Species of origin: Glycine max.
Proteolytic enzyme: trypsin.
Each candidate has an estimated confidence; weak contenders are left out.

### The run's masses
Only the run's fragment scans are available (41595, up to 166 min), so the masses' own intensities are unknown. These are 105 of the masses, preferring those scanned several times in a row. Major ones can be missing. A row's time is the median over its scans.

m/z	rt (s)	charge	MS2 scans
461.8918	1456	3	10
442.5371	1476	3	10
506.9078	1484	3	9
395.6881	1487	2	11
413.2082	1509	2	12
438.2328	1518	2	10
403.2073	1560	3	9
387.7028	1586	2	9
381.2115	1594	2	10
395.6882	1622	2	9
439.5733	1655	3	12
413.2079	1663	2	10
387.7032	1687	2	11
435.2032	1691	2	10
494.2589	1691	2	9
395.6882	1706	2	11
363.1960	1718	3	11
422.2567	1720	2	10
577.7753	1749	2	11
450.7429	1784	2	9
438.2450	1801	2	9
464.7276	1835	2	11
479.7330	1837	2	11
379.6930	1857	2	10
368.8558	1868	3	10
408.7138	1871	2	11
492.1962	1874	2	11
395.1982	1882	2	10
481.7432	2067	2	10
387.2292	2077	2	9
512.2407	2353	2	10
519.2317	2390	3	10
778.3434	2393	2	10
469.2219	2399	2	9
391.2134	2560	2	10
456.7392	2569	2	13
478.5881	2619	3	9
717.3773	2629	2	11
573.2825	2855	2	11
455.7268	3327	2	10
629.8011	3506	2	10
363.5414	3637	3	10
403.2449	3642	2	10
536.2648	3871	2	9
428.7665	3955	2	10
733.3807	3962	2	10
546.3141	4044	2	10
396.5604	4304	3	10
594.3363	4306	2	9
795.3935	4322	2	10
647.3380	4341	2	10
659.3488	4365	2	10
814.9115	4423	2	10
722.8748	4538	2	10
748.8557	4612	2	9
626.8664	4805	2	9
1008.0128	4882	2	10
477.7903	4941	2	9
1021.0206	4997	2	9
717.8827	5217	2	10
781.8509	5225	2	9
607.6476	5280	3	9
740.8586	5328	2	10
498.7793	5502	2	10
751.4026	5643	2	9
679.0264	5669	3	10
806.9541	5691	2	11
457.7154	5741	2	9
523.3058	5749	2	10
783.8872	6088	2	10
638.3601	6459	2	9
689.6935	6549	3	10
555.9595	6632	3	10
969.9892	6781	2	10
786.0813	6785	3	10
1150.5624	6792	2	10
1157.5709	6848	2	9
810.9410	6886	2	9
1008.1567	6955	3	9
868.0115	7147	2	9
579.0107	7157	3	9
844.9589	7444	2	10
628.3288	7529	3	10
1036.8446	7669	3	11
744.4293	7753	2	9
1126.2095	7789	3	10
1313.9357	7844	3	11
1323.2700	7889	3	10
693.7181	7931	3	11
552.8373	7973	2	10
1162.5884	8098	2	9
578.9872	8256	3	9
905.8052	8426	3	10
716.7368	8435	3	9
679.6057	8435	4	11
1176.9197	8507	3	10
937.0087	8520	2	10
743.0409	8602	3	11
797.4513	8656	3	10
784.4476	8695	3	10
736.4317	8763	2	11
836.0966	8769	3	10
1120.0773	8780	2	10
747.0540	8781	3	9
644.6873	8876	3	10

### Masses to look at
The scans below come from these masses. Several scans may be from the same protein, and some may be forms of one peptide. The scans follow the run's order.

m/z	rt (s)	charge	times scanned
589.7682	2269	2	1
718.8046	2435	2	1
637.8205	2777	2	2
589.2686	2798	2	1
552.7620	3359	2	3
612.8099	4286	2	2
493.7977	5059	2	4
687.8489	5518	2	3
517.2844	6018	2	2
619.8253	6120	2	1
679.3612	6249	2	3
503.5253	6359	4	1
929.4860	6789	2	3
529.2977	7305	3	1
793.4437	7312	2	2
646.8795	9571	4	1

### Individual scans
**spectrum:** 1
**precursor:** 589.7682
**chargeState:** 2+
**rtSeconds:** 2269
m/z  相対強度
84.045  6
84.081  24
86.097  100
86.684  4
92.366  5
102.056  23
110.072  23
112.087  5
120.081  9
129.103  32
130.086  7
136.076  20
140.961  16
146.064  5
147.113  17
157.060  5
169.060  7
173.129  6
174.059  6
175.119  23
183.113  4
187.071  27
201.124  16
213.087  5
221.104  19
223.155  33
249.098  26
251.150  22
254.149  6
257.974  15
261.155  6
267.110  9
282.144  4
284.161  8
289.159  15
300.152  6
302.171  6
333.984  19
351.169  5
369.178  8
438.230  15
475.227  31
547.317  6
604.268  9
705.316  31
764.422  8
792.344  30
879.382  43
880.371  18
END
Best hit: EGLSSTEGENR - 99%
Peak labels: [(84.045, "imm. E-18"), (86.097, "imm. L/I"), (102.056, "a1"), (112.087, "imm. R-17"), (169.060, "b2-18"), (173.129, "internal LS-28"), (175.119, "y1"), (183.113, "internal LS-18"), (187.071, "b2"), (201.124, "internal LS"), (282.144, "b3-18"), (289.159, "y2"), (300.152, "b3"), (369.178, "b4-18"), (475.227, "y4"), (604.268, "y5"), (705.316, "y6"), (792.344, "y7"), (879.382, "y8")]

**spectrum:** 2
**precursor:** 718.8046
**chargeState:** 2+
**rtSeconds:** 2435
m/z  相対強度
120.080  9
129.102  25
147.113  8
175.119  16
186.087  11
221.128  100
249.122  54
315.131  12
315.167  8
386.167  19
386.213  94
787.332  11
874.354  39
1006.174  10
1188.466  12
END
Best hit: TFANESGDNDPNR - 90%
Peak labels: [(120.080, "imm. F"), (175.119, "y1"), (186.087, "internal AN"), (221.128, "a2"), (249.122, "b2"), (315.131, "internal ANE"), (386.213, "y3"), (787.332, "y7"), (874.354, "y8"), (1188.466, "y11")]

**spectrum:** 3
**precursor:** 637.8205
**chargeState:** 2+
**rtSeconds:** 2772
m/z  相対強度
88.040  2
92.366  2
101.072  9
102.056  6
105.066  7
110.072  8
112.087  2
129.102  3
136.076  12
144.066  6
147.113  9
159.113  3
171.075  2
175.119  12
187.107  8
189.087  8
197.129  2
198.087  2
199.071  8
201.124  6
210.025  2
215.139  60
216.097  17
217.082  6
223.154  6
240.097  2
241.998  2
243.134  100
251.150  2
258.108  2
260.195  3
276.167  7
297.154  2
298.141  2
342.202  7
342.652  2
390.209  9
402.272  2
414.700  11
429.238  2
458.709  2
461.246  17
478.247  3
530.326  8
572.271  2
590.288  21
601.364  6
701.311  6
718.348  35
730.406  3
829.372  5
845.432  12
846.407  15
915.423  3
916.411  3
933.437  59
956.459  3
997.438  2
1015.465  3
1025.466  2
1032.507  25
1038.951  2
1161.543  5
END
Best hit: LEVSQQEANTR - 99%
Peak labels: [(101.072, "imm. Q"), (102.056, "imm. E"), (112.087, "imm. R-17"), (159.113, "internal VS-28"), (175.119, "y1"), (187.107, "internal VS"), (198.087, "internal SQ-18"), (215.139, "a2"), (216.097, "internal SQ"), (240.097, "internal QE-18"), (243.134, "b2"), (258.108, "internal QE"), (276.167, "y2"), (342.202, "b3"), (390.209, "y3"), (414.700, "y7-18(2+)"), (429.238, "b4"), (458.709, "y8-17(2+)"), (461.246, "y4"), (590.288, "y5"), (718.348, "y6"), (829.372, "y7-17"), (846.407, "y7"), (915.423, "y8-18"), (916.411, "y8-17"), (933.437, "y8"), (1032.507, "y9"), (1161.543, "y10")]
Another precursor seems to contribute: DTSQDEAGAAAIK [z=2] - y1 147.113, b2 217.082, y2 260.195, y4 402.272, y6 530.326, y7 601.364, y8 730.406, y9 845.432

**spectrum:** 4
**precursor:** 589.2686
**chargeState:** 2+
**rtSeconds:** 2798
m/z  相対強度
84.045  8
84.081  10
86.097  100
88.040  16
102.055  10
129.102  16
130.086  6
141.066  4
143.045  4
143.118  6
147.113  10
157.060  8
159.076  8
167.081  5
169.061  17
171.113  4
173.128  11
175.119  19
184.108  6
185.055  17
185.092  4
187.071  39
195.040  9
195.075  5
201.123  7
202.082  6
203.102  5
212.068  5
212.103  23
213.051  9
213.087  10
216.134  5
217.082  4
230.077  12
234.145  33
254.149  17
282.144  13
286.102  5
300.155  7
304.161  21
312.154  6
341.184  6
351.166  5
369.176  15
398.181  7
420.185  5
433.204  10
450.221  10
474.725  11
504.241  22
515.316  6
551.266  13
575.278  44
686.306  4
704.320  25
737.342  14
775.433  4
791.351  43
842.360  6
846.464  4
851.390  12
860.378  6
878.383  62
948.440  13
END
Best hit: EGLSSEAAEER - 99%
Peak labels: [(84.045, "imm. E-18"), (86.097, "imm. L/I"), (102.055, "a1"), (143.118, "internal GL-28"), (159.076, "a2"), (169.061, "b2-18"), (171.113, "internal GL"), (173.128, "internal LS-28"), (175.119, "y1"), (187.071, "b2"), (201.123, "internal LS"), (217.082, "internal SE"), (282.144, "b3-18"), (300.155, "b3"), (304.161, "y2"), (369.176, "b4-18"), (433.204, "y3"), (504.241, "y4"), (575.278, "y5"), (686.306, "y6-18"), (704.320, "y6"), (791.351, "y7"), (860.378, "y8-18"), (878.383, "y8")]
Another precursor seems to contribute: DNPNWTTDSK [z=2] - y1 147.113, b2 230.077, y2 234.145, y4 450.221, y5 551.266, y6 737.342, y7 851.390, y8 948.440

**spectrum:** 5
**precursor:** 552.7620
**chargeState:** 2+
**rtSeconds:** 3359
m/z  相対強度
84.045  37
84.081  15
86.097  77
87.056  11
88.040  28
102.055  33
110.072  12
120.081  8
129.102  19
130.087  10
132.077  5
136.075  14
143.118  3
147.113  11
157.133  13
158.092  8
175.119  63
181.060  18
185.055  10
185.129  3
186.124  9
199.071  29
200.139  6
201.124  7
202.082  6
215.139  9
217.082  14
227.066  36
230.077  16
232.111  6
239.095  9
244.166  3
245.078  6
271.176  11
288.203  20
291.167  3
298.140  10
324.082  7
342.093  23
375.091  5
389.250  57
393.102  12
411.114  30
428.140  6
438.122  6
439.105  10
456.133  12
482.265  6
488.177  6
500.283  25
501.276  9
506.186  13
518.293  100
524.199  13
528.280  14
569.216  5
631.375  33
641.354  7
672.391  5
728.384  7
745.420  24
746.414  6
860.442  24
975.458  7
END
Best hit: EDDNIETIR - 99%
Peak labels: [(84.045, "imm. E-18"), (86.097, "imm. L/I"), (87.056, "imm. N"), (88.040, "imm. D"), (102.055, "a1"), (158.092, "y1-17"), (175.119, "y1"), (202.082, "internal DN-28"), (215.139, "internal TI"), (217.082, "a2"), (227.066, "b2-18"), (230.077, "internal DN"), (245.078, "b2"), (271.176, "y2-17"), (288.203, "y2"), (342.093, "b3-18"), (389.250, "y3"), (456.133, "b4-18"), (500.283, "y4-18"), (518.293, "y4"), (569.216, "b5-18"), (631.375, "y5"), (745.420, "y6"), (860.442, "y7")]

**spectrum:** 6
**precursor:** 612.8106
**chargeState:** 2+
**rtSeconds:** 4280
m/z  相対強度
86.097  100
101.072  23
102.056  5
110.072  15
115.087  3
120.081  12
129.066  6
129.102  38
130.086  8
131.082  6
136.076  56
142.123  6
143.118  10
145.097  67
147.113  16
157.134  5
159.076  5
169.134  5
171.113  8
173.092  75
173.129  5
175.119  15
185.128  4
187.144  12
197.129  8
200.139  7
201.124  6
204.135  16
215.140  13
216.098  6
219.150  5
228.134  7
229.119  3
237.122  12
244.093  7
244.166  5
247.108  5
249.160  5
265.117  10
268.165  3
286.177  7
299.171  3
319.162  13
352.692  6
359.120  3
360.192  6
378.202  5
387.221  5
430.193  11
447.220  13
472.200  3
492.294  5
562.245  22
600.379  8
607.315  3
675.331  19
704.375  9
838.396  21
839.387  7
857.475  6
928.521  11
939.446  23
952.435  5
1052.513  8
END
Best hit: TALTYLDQDGK - 99%
Peak labels: [(86.097, "imm. L/I"), (101.072, "imm. Q"), (129.102, "y1-18"), (130.086, "y1-17"), (136.076, "imm. Y"), (145.097, "a2"), (147.113, "y1"), (157.134, "internal AL-28"), (173.092, "b2"), (185.128, "internal AL"), (187.144, "internal LT-28"), (197.129, "internal LT-18"), (201.124, "internal LD-28"), (204.135, "y2"), (215.140, "internal LT"), (216.098, "internal DQ-28"), (229.119, "internal LD"), (237.122, "internal TY-28"), (244.093, "internal DQ"), (247.108, "internal TY-18"), (265.117, "internal TY"), (268.165, "b3-18"), (286.177, "b3"), (319.162, "y3"), (359.120, "internal DQD"), (360.192, "internal LTY-18"), (378.202, "internal LTY"), (387.221, "b4"), (430.193, "y4-17"), (447.220, "y4"), (562.245, "y5"), (675.331, "y6"), (838.396, "y7"), (939.446, "y8")]

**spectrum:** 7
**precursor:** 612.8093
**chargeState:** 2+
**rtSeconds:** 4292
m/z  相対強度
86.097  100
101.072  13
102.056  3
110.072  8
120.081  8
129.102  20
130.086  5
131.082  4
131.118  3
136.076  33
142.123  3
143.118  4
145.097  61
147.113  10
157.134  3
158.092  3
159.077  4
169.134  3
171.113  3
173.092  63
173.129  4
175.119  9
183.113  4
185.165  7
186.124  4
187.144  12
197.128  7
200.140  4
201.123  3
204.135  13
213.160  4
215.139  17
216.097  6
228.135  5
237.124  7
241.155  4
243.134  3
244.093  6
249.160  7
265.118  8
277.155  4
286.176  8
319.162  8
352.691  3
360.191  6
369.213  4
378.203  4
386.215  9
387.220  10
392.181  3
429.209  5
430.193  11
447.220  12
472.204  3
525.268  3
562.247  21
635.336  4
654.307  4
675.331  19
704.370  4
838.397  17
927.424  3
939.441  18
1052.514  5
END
Same precursor as scan 6 and at about the same time. The peaks in common include that scan's y1, y2, y3, y4, y5, y6, y7 and y8.
Best hit: TALTYLDQDGK - 99%
Peak labels: [(86.097, "imm. L/I"), (101.072, "imm. Q"), (129.102, "y1-18"), (130.086, "y1-17"), (136.076, "imm. Y"), (145.097, "a2"), (147.113, "y1"), (173.092, "b2"), (186.124, "y2-18"), (187.144, "internal LT-28"), (197.128, "internal LT-18"), (204.135, "y2"), (215.139, "internal LT"), (216.097, "internal DQ-28"), (237.124, "internal TY-28"), (244.093, "internal DQ"), (249.160, "internal YL-28"), (265.118, "internal TY"), (277.155, "internal YL"), (286.176, "b3"), (319.162, "y3"), (360.191, "internal LTY-18"), (369.213, "b4-18"), (378.203, "internal LTY"), (387.220, "b4"), (392.181, "internal YLD"), (429.209, "y4-18"), (430.193, "y4-17"), (447.220, "y4"), (472.204, "internal LDQD"), (562.247, "y5"), (675.331, "y6"), (838.397, "y7"), (939.441, "y8")]

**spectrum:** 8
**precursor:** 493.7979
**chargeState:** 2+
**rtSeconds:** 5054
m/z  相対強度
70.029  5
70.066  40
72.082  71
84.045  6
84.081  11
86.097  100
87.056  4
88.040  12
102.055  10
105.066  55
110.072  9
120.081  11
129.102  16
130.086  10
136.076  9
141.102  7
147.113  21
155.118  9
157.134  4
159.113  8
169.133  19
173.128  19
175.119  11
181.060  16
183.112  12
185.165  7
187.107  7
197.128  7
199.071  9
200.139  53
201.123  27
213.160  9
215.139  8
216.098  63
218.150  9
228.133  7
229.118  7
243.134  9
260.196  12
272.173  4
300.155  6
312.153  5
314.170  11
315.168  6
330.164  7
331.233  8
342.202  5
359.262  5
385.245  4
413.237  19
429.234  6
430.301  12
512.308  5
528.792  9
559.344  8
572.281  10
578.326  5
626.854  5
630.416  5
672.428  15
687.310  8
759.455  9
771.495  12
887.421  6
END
Best hit: SQVLEAVLK - 99%
Peak labels: [(72.082, "imm. V"), (84.045, "imm. E-18"), (84.081, "imm. K-17"), (86.097, "imm. L/I"), (102.055, "imm. E"), (129.102, "y1-18"), (130.086, "y1-17"), (147.113, "y1"), (199.071, "b2-17"), (216.098, "b2"), (260.196, "y2"), (300.155, "internal EAV"), (314.170, "internal LEA"), (315.168, "b3"), (342.202, "internal VLE"), (359.262, "y3"), (413.237, "internal VLEA"), (430.301, "y4"), (559.344, "y5"), (672.428, "y6"), (771.495, "y7")]

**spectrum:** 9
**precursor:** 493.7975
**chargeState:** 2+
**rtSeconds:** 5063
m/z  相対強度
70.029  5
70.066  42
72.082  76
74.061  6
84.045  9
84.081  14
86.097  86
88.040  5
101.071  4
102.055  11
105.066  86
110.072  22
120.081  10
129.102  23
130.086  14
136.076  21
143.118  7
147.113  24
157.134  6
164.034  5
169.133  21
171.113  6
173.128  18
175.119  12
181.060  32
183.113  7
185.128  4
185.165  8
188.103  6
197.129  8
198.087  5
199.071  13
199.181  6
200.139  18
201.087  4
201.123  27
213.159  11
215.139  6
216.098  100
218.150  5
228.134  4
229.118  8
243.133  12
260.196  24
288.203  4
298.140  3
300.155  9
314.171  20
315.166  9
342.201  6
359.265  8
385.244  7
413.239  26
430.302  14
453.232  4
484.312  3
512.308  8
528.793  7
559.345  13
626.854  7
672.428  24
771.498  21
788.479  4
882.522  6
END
Same precursor as scan 8 and at about the same time. Shared peaks include scan 8's b3, y1, y2, y3, y4, y5, y6 and y7.
Best hit: SQVLEAVLK - 99%
Peak labels: [(72.082, "imm. V"), (84.045, "imm. E-18"), (84.081, "imm. K-17"), (86.097, "imm. L/I"), (101.071, "imm. Q"), (102.055, "imm. E"), (129.102, "y1-18"), (130.086, "y1-17"), (143.118, "internal AV-28"), (147.113, "y1"), (171.113, "internal AV"), (185.165, "internal VL-28"), (188.103, "a2"), (198.087, "b2-18"), (199.071, "b2-17"), (200.139, "internal QV-28"), (201.087, "internal EA"), (213.159, "internal VL"), (215.139, "internal LE-28"), (216.098, "b2"), (228.134, "internal QV"), (243.133, "internal LE"), (260.196, "y2"), (298.140, "b3-17"), (300.155, "internal EAV"), (314.171, "internal LEA"), (315.166, "b3"), (342.201, "internal VLE"), (359.265, "y3"), (413.239, "internal VLEA"), (430.302, "y4"), (559.345, "y5"), (672.428, "y6"), (771.498, "y7"), (882.522, "y8-17")]

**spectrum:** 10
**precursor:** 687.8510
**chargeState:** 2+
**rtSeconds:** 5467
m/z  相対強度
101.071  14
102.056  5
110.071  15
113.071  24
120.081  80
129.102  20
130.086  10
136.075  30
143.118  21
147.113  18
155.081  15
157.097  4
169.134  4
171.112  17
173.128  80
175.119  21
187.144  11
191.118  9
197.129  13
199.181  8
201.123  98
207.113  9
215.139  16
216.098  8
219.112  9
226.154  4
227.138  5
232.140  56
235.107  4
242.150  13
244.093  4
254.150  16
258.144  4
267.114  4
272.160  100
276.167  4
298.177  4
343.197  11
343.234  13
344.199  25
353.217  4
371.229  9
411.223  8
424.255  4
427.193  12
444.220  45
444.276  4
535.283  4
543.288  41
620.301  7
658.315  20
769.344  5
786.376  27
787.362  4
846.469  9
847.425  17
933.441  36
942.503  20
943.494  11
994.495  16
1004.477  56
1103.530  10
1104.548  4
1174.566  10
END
Best hit: SLAVAFQDVPDGR - 99%
Peak labels: [(101.071, "imm. Q"), (120.081, "imm. F"), (143.118, "internal AV-28"), (169.134, "internal VP-28"), (171.112, "internal AV"), (173.128, "a2"), (175.119, "y1"), (191.118, "internal AF-28"), (197.129, "internal VP"), (201.123, "b2"), (216.098, "internal QD-28"), (219.112, "internal AF"), (232.140, "y2"), (242.150, "internal AVA"), (244.093, "internal QD"), (254.150, "b3-18"), (272.160, "b3"), (343.234, "a4"), (353.217, "b4-18"), (371.229, "b4"), (424.255, "b5-18"), (427.193, "y4-17"), (444.220, "y4"), (543.288, "y5"), (658.315, "y6"), (769.344, "y7-17"), (786.376, "y7"), (933.441, "y8"), (1004.477, "y9")]

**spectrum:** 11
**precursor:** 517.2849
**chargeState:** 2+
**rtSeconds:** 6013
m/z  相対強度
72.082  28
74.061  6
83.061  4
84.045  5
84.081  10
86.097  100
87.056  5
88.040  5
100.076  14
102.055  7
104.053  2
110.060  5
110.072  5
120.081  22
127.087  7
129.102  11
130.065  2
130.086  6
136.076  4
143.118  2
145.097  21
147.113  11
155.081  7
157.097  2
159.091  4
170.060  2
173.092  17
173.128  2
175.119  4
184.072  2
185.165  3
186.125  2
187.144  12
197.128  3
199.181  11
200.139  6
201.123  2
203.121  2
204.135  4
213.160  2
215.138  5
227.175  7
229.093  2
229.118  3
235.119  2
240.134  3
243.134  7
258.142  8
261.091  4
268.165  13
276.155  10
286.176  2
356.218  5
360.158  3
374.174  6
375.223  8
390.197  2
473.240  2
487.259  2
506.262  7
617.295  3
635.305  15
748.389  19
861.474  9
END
Best hit: ATLLEMVEK - 99%
Peak labels: [(72.082, "imm. V"), (74.061, "imm. T"), (84.045, "imm. E-18"), (84.081, "imm. K-17"), (86.097, "imm. L/I"), (102.055, "imm. E"), (104.053, "imm. M"), (129.102, "y1-18"), (130.086, "y1-17"), (145.097, "a2"), (147.113, "y1"), (155.081, "b2-18"), (173.092, "b2"), (187.144, "internal TL-28"), (197.128, "internal TL-18"), (199.181, "internal LL-28"), (201.123, "internal VE-28"), (215.138, "internal TL"), (227.175, "internal LL"), (229.118, "internal VE"), (243.134, "internal LE"), (258.142, "y2-18"), (261.091, "internal EM"), (268.165, "b3-18"), (276.155, "y2"), (286.176, "b3"), (356.218, "internal LLE"), (360.158, "internal EMV"), (374.174, "internal LEM"), (375.223, "y3"), (473.240, "internal LEMV"), (487.259, "internal LLEM"), (506.262, "y4"), (617.295, "y5-18"), (635.305, "y5"), (748.389, "y6"), (861.474, "y7")]

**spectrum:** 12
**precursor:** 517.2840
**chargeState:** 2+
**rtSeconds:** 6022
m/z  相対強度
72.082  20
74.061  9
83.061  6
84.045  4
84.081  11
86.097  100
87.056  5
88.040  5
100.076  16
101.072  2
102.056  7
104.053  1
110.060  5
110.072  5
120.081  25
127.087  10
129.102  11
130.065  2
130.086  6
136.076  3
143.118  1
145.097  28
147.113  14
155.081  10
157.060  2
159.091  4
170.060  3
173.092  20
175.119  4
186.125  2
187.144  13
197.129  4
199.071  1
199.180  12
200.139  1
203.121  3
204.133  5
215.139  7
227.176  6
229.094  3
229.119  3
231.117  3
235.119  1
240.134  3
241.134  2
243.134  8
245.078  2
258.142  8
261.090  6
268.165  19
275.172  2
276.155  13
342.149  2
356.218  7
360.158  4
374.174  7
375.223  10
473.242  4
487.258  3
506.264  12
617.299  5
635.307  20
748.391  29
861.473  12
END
Same precursor as scan 11 and at about the same time. Recurring here: scan 11's b2, y1, y2, y3, y4, y5, y6 and y7.
Best hit: ATLLEMVEK - 99%
Peak labels: [(72.082, "imm. V"), (74.061, "imm. T"), (84.045, "imm. E-18"), (84.081, "imm. K-17"), (86.097, "imm. L/I"), (102.056, "imm. E"), (104.053, "imm. M"), (129.102, "y1-18"), (130.086, "y1-17"), (145.097, "a2"), (147.113, "y1"), (155.081, "b2-18"), (173.092, "b2"), (187.144, "internal TL-28"), (197.129, "internal TL-18"), (199.180, "internal LL-28"), (203.121, "internal MV-28"), (215.139, "internal TL"), (227.176, "internal LL"), (229.119, "internal VE"), (231.117, "internal MV"), (243.134, "internal LE"), (258.142, "y2-18"), (261.090, "internal EM"), (268.165, "b3-18"), (276.155, "y2"), (342.149, "internal EMV-18"), (356.218, "internal LLE"), (360.158, "internal EMV"), (374.174, "internal LEM"), (375.223, "y3"), (473.242, "internal LEMV"), (487.258, "internal LLEM"), (506.264, "y4"), (617.299, "y5-18"), (635.307, "y5"), (748.391, "y6"), (861.473, "y7")]

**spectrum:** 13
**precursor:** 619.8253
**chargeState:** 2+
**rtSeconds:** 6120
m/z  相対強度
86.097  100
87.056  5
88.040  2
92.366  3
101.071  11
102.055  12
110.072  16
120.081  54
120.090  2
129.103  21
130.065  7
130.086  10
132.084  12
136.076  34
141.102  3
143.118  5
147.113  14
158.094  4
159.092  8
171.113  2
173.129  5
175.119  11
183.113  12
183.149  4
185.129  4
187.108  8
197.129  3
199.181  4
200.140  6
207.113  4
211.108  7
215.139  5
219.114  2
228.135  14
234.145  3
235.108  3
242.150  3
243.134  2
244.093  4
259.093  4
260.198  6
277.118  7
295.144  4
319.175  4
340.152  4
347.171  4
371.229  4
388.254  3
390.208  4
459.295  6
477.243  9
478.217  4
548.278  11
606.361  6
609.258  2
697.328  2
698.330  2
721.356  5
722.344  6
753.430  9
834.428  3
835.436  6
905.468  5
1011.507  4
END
Best hit: LNEEFFAQLK - 99%
Peak labels: [(86.097, "imm. L/I"), (87.056, "imm. N"), (101.071, "imm. Q"), (102.055, "imm. E"), (120.081, "imm. F"), (129.103, "y1-18"), (130.086, "y1-17"), (147.113, "y1"), (200.140, "a2"), (211.108, "b2-17"), (219.114, "internal FA"), (228.135, "b2"), (242.150, "internal QL"), (244.093, "internal NE"), (259.093, "internal EE"), (260.198, "y2"), (277.118, "internal EF"), (295.144, "internal FF"), (340.152, "b3-17"), (347.171, "internal FAQ"), (371.229, "y3-17"), (388.254, "y3"), (459.295, "y4"), (606.361, "y5"), (753.430, "y6"), (1011.507, "y8")]

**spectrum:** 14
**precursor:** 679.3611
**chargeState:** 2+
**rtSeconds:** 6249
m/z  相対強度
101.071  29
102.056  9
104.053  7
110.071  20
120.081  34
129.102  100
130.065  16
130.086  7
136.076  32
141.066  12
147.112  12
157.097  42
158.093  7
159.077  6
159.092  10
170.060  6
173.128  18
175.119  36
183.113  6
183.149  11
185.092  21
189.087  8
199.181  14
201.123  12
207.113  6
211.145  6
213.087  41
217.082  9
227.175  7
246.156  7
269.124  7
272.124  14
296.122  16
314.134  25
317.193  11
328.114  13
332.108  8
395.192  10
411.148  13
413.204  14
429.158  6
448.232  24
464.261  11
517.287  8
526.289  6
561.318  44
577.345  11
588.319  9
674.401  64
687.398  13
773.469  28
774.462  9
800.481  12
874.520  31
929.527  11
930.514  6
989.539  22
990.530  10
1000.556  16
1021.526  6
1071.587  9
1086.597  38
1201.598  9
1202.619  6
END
Best hit: GVDPDTVILMAAR - 99%
Peak labels: [(104.053, "imm. M"), (129.102, "a2"), (157.097, "b2"), (158.093, "y1-17"), (173.128, "internal TV-28"), (175.119, "y1"), (183.113, "internal TV-18"), (185.092, "internal DP-28"), (189.087, "internal DT-28"), (199.181, "internal IL-28"), (201.123, "internal TV"), (213.087, "internal DP"), (217.082, "internal DT"), (227.175, "internal IL"), (246.156, "y2"), (272.124, "b3"), (296.122, "internal PDT-18"), (314.134, "internal PDT"), (317.193, "y3"), (328.114, "internal DPD"), (413.204, "internal PDTV"), (429.158, "internal DPDT"), (448.232, "y4"), (526.289, "internal PDTVI"), (561.318, "y5"), (674.401, "y6"), (773.469, "y7"), (874.520, "y8"), (989.539, "y9"), (1086.597, "y10")]

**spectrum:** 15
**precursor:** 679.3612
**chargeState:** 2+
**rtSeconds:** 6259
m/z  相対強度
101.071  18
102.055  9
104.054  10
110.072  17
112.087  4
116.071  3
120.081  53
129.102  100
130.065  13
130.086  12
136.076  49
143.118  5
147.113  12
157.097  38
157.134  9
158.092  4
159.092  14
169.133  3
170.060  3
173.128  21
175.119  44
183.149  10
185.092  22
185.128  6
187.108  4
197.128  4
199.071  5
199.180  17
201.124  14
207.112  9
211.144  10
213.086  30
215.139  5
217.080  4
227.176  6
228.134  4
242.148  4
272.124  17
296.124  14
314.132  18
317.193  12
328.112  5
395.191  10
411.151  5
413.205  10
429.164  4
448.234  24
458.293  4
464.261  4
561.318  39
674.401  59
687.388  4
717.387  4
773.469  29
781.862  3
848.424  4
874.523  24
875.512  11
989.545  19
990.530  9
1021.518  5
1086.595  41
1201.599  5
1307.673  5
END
Same precursor as scan 14 and at about the same time. Shared peaks include that scan's y3, y4, y5, y6, y7, y8, y9 and y10.
Best hit: GVDPDTVILMAAR - 99%
Peak labels: [(104.054, "imm. M"), (112.087, "imm. R-17"), (129.102, "a2"), (157.097, "b2"), (158.092, "y1-17"), (173.128, "internal TV-28"), (175.119, "y1"), (185.092, "internal DP-28"), (199.071, "internal DT-18"), (199.180, "internal IL-28"), (201.124, "internal TV"), (213.086, "internal DP"), (217.080, "internal DT"), (227.176, "internal IL"), (272.124, "b3"), (317.193, "y3"), (328.112, "internal DPD"), (413.205, "internal PDTV"), (429.164, "internal DPDT"), (448.234, "y4"), (561.318, "y5"), (674.401, "y6"), (773.469, "y7"), (874.523, "y8"), (989.545, "y9"), (1086.595, "y10")]

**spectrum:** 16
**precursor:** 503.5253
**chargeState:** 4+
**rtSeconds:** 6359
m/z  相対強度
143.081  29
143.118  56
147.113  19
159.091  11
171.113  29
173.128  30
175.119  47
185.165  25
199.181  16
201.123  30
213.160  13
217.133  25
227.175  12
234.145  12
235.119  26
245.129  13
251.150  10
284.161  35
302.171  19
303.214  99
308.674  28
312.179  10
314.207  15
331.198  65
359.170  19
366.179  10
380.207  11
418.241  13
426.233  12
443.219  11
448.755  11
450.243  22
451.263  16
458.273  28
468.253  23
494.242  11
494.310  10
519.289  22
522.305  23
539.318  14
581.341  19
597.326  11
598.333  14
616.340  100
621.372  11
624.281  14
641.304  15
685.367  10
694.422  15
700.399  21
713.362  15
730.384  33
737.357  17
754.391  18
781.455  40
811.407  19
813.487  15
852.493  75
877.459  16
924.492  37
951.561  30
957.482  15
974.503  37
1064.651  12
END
Best hit: LGIQEVHFLPFNPTDKR - 99%
Peak labels: [(143.118, "a2"), (171.113, "b2"), (175.119, "y1"), (303.214, "y2"), (308.674, "y5(2+)"), (359.170, "internal PFN"), (366.179, "internal EVH"), (380.207, "b7-18(2+)"), (418.241, "y3"), (519.289, "y4"), (598.333, "y5-18"), (616.340, "y5"), (713.362, "y6-17"), (730.384, "y6"), (877.459, "y7"), (924.492, "b8"), (957.482, "y8-17"), (974.503, "y8")]

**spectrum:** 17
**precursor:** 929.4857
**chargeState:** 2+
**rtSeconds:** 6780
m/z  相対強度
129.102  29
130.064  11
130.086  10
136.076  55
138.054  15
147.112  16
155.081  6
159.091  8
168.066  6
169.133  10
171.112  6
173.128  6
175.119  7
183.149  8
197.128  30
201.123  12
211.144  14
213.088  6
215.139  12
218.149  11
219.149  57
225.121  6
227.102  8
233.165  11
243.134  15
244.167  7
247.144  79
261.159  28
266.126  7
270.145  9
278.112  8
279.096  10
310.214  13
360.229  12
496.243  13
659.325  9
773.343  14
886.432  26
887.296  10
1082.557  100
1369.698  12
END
Best hit: VFLESSLPVINYYDAK - 99%
Peak labels: [(129.102, "y1-18"), (130.086, "y1-17"), (136.076, "imm. Y"), (147.112, "y1"), (169.133, "internal PV-28"), (183.149, "internal LP-28"), (197.128, "internal PV"), (201.123, "y2-17"), (211.144, "internal LP"), (215.139, "internal LE-28"), (218.149, "y2"), (219.149, "a2"), (225.121, "internal LE-18"), (233.165, "internal FL-28"), (243.134, "internal LE"), (247.144, "b2"), (261.159, "internal FL"), (278.112, "internal NY"), (279.096, "internal YD"), (310.214, "internal LPV"), (360.229, "b3"), (496.243, "y4"), (773.343, "y6"), (886.432, "y7"), (1082.557, "y9"), (1369.698, "y12")]

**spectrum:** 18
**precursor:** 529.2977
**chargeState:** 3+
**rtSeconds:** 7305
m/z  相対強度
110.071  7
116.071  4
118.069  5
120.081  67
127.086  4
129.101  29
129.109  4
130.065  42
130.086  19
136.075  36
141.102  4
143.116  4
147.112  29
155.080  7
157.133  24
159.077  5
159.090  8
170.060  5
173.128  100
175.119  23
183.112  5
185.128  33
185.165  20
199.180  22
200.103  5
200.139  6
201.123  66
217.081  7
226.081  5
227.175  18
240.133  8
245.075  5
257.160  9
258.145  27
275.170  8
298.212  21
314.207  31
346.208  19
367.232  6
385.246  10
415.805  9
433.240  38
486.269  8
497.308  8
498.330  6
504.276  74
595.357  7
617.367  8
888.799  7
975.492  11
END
Best hit: SLLALLDENIASAQK - 99%
Peak labels: [(129.101, "y1-18"), (130.086, "y1-17"), (147.112, "y1"), (157.133, "internal LA-28"), (159.077, "internal AS"), (173.128, "a2"), (183.112, "b2-18"), (185.128, "internal LA"), (199.180, "internal LL-28"), (200.103, "internal AQ"), (201.123, "b2"), (217.081, "internal DE-28"), (227.175, "internal LL"), (245.075, "internal DE"), (257.160, "y2-18"), (258.145, "y2-17"), (275.170, "y2"), (298.212, "internal LLA"), (314.207, "b3"), (346.208, "y3"), (367.232, "b4-18"), (385.246, "b4"), (433.240, "y4"), (486.269, "y5-18"), (498.330, "b5"), (504.276, "y5"), (617.367, "y6"), (975.492, "y9")]

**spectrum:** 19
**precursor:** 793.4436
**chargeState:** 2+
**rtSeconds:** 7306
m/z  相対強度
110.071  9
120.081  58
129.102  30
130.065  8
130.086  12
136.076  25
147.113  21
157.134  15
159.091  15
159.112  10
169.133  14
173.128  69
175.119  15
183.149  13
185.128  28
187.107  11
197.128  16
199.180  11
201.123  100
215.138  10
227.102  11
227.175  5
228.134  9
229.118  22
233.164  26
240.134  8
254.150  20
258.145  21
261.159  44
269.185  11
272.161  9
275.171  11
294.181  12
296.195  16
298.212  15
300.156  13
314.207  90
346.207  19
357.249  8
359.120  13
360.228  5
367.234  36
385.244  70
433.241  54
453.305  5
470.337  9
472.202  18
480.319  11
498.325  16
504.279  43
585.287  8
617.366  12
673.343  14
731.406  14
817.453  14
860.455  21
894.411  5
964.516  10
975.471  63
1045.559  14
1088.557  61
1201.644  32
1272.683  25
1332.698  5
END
The same neutral mass as scan 18, at another charge and at about the same time. The peaks in common include scan 18's b5, y1, y2, y3, y4, y5, y6 and y9.
Best hit: SLLALLDENIASAQK - 99%
Peak labels: [(129.102, "y1-18"), (130.086, "y1-17"), (147.113, "y1"), (157.134, "internal LA-28"), (173.128, "a2"), (185.128, "internal LA"), (199.180, "internal LL-28"), (201.123, "b2"), (227.175, "internal LL"), (228.134, "internal NI"), (229.118, "internal LD"), (254.150, "internal IAS-18"), (258.145, "y2-17"), (272.161, "internal IAS"), (275.171, "y2"), (296.195, "b3-18"), (298.212, "internal LLA"), (314.207, "b3"), (346.207, "y3"), (357.249, "a4"), (359.120, "internal DEN"), (367.234, "b4-18"), (385.244, "b4"), (433.241, "y4"), (472.202, "internal LDEN"), (480.319, "b5-18"), (498.325, "b5"), (504.279, "y5"), (617.366, "y6"), (731.406, "y7"), (860.455, "y8"), (975.471, "y9"), (1088.557, "y10"), (1201.644, "y11"), (1272.683, "y12")]

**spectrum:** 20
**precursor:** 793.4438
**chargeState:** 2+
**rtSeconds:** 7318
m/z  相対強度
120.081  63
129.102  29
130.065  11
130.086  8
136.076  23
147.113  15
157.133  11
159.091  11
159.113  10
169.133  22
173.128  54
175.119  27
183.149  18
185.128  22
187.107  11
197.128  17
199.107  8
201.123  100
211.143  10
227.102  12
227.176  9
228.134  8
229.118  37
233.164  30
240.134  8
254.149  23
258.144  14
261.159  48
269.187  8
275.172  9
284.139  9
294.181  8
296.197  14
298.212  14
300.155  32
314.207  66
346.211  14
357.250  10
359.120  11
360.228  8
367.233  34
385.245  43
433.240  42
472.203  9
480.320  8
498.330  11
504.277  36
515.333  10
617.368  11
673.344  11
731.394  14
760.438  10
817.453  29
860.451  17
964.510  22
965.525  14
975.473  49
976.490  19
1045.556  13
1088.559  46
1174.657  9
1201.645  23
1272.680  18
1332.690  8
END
The same precursor as scan 19 and at about the same time. The peaks in common include scan 19's y3, y4, y5, y8, y9, y10, y11 and y12.
Best hit: SLLALLDENIASAQK - 99%
Peak labels: [(129.102, "y1-18"), (130.086, "y1-17"), (147.113, "y1"), (157.133, "internal LA-28"), (173.128, "a2"), (185.128, "internal LA"), (201.123, "b2"), (227.176, "internal LL"), (228.134, "internal NI"), (229.118, "internal LD"), (258.144, "y2-17"), (275.172, "y2"), (296.197, "b3-18"), (298.212, "internal LLA"), (314.207, "b3"), (346.211, "y3"), (357.250, "a4"), (359.120, "internal DEN"), (367.233, "b4-18"), (385.245, "b4"), (433.240, "y4"), (472.203, "internal LDEN"), (480.320, "b5-18"), (498.330, "b5"), (504.277, "y5"), (860.451, "y8"), (975.473, "y9"), (1088.559, "y10"), (1201.645, "y11"), (1272.680, "y12")]

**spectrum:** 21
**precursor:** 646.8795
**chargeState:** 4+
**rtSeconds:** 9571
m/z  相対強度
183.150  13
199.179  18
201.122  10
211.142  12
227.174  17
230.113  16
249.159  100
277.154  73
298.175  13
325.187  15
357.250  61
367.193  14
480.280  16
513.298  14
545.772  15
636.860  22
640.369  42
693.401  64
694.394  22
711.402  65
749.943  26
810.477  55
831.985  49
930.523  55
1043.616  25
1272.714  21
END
Best hit: SPISIAAAVIYIITQLSDDKKPLK - 90%
Peak labels: [(183.150, "internal PI-28"), (199.179, "internal II-28"), (201.122, "internal IS"), (211.142, "internal PI"), (227.174, "internal II"), (230.113, "internal TQ"), (249.159, "internal IY-28"), (277.154, "internal IY"), (298.175, "b3"), (357.250, "y3"), (367.193, "b4-18"), (480.280, "b5-18"), (513.298, "y9-18(2+)"), (636.860, "y11(2+)"), (640.369, "b7"), (693.401, "y12(2+)"), (711.402, "b8"), (749.943, "y13(2+)"), (810.477, "b9"), (930.523, "y8"), (1043.616, "y9"), (1272.714, "y11")]

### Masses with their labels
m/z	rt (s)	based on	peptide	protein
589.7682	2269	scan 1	EGLSSTEGENR	a variant or close relative of Plasma membrane ATPase (I1MTP0)
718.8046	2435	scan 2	TFANESGDNDPNR	TFIIB1
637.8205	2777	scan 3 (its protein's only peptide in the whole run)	LEVSQQEANTR	peptidylprolyl isomerase (C6TCF4) (rests on one peptide)
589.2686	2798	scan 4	EGLSSEAAEER	Plasma membrane ATPase (I1MTP0)
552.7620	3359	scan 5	EDDNIETIR	UMP-CMP kinase (C6T042)
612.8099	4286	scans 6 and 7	TALTYLDQDGK	Plasma membrane ATPase (I1MTP0)
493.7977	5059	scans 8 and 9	SQVLEAVLK	Plasma membrane ATPase (I1MTP0)
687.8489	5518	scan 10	SLAVAFQDVPDGR	a variant or close relative of Plasma membrane ATPase (I1MTP0)
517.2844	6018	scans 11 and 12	ATLLEMVEK	Uncharacterized protein (I1LGM0)
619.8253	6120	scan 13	LNEEFFAQLK	Uncharacterized protein (I1LGM0)
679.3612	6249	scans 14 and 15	GVDPDTVILMAAR	Plasma membrane ATPase (I1MTP0)
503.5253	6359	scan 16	LGIQEVHFLPFNPTDKR	a variant or close relative of Plasma membrane ATPase (I1MTP0)
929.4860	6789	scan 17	VFLESSLPVINYYDAK	UMP-CMP kinase (C6T042)
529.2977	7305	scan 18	SLLALLDENIASAQK	Uncharacterized protein (I1LGM0)
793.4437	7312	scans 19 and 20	SLLALLDENIASAQK	Uncharacterized protein (I1LGM0)
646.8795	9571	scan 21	SPISIAAAVIYIITQLSDDKKPLK	TFIIB1

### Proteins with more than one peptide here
- Scans 1, 4, 6, 7, 8, 9, 10, 14, 15 and 16: 7 peptides of Plasma membrane ATPase (LOC100802859, I1MTP0) or of its close relatives.
- Scans 2 and 21: 2 peptides of Transcription initiation factor IIB (TFIIB1, P48513). These scans cover residues 46-58 and 246-269 of its 313 residues.
- Scans 5 and 17: 2 peptides of UMP-CMP kinase (C6T042). These scans cover residues 148-156 and 161-176 of its 237 residues.
- Scans 11, 12, 13, 18, 19 and 20: 3 peptides of Uncharacterized protein (LOC100775621, I1LGM0). These scans cover residues 120-129, 191-199 and 205-219 of its 242 residues.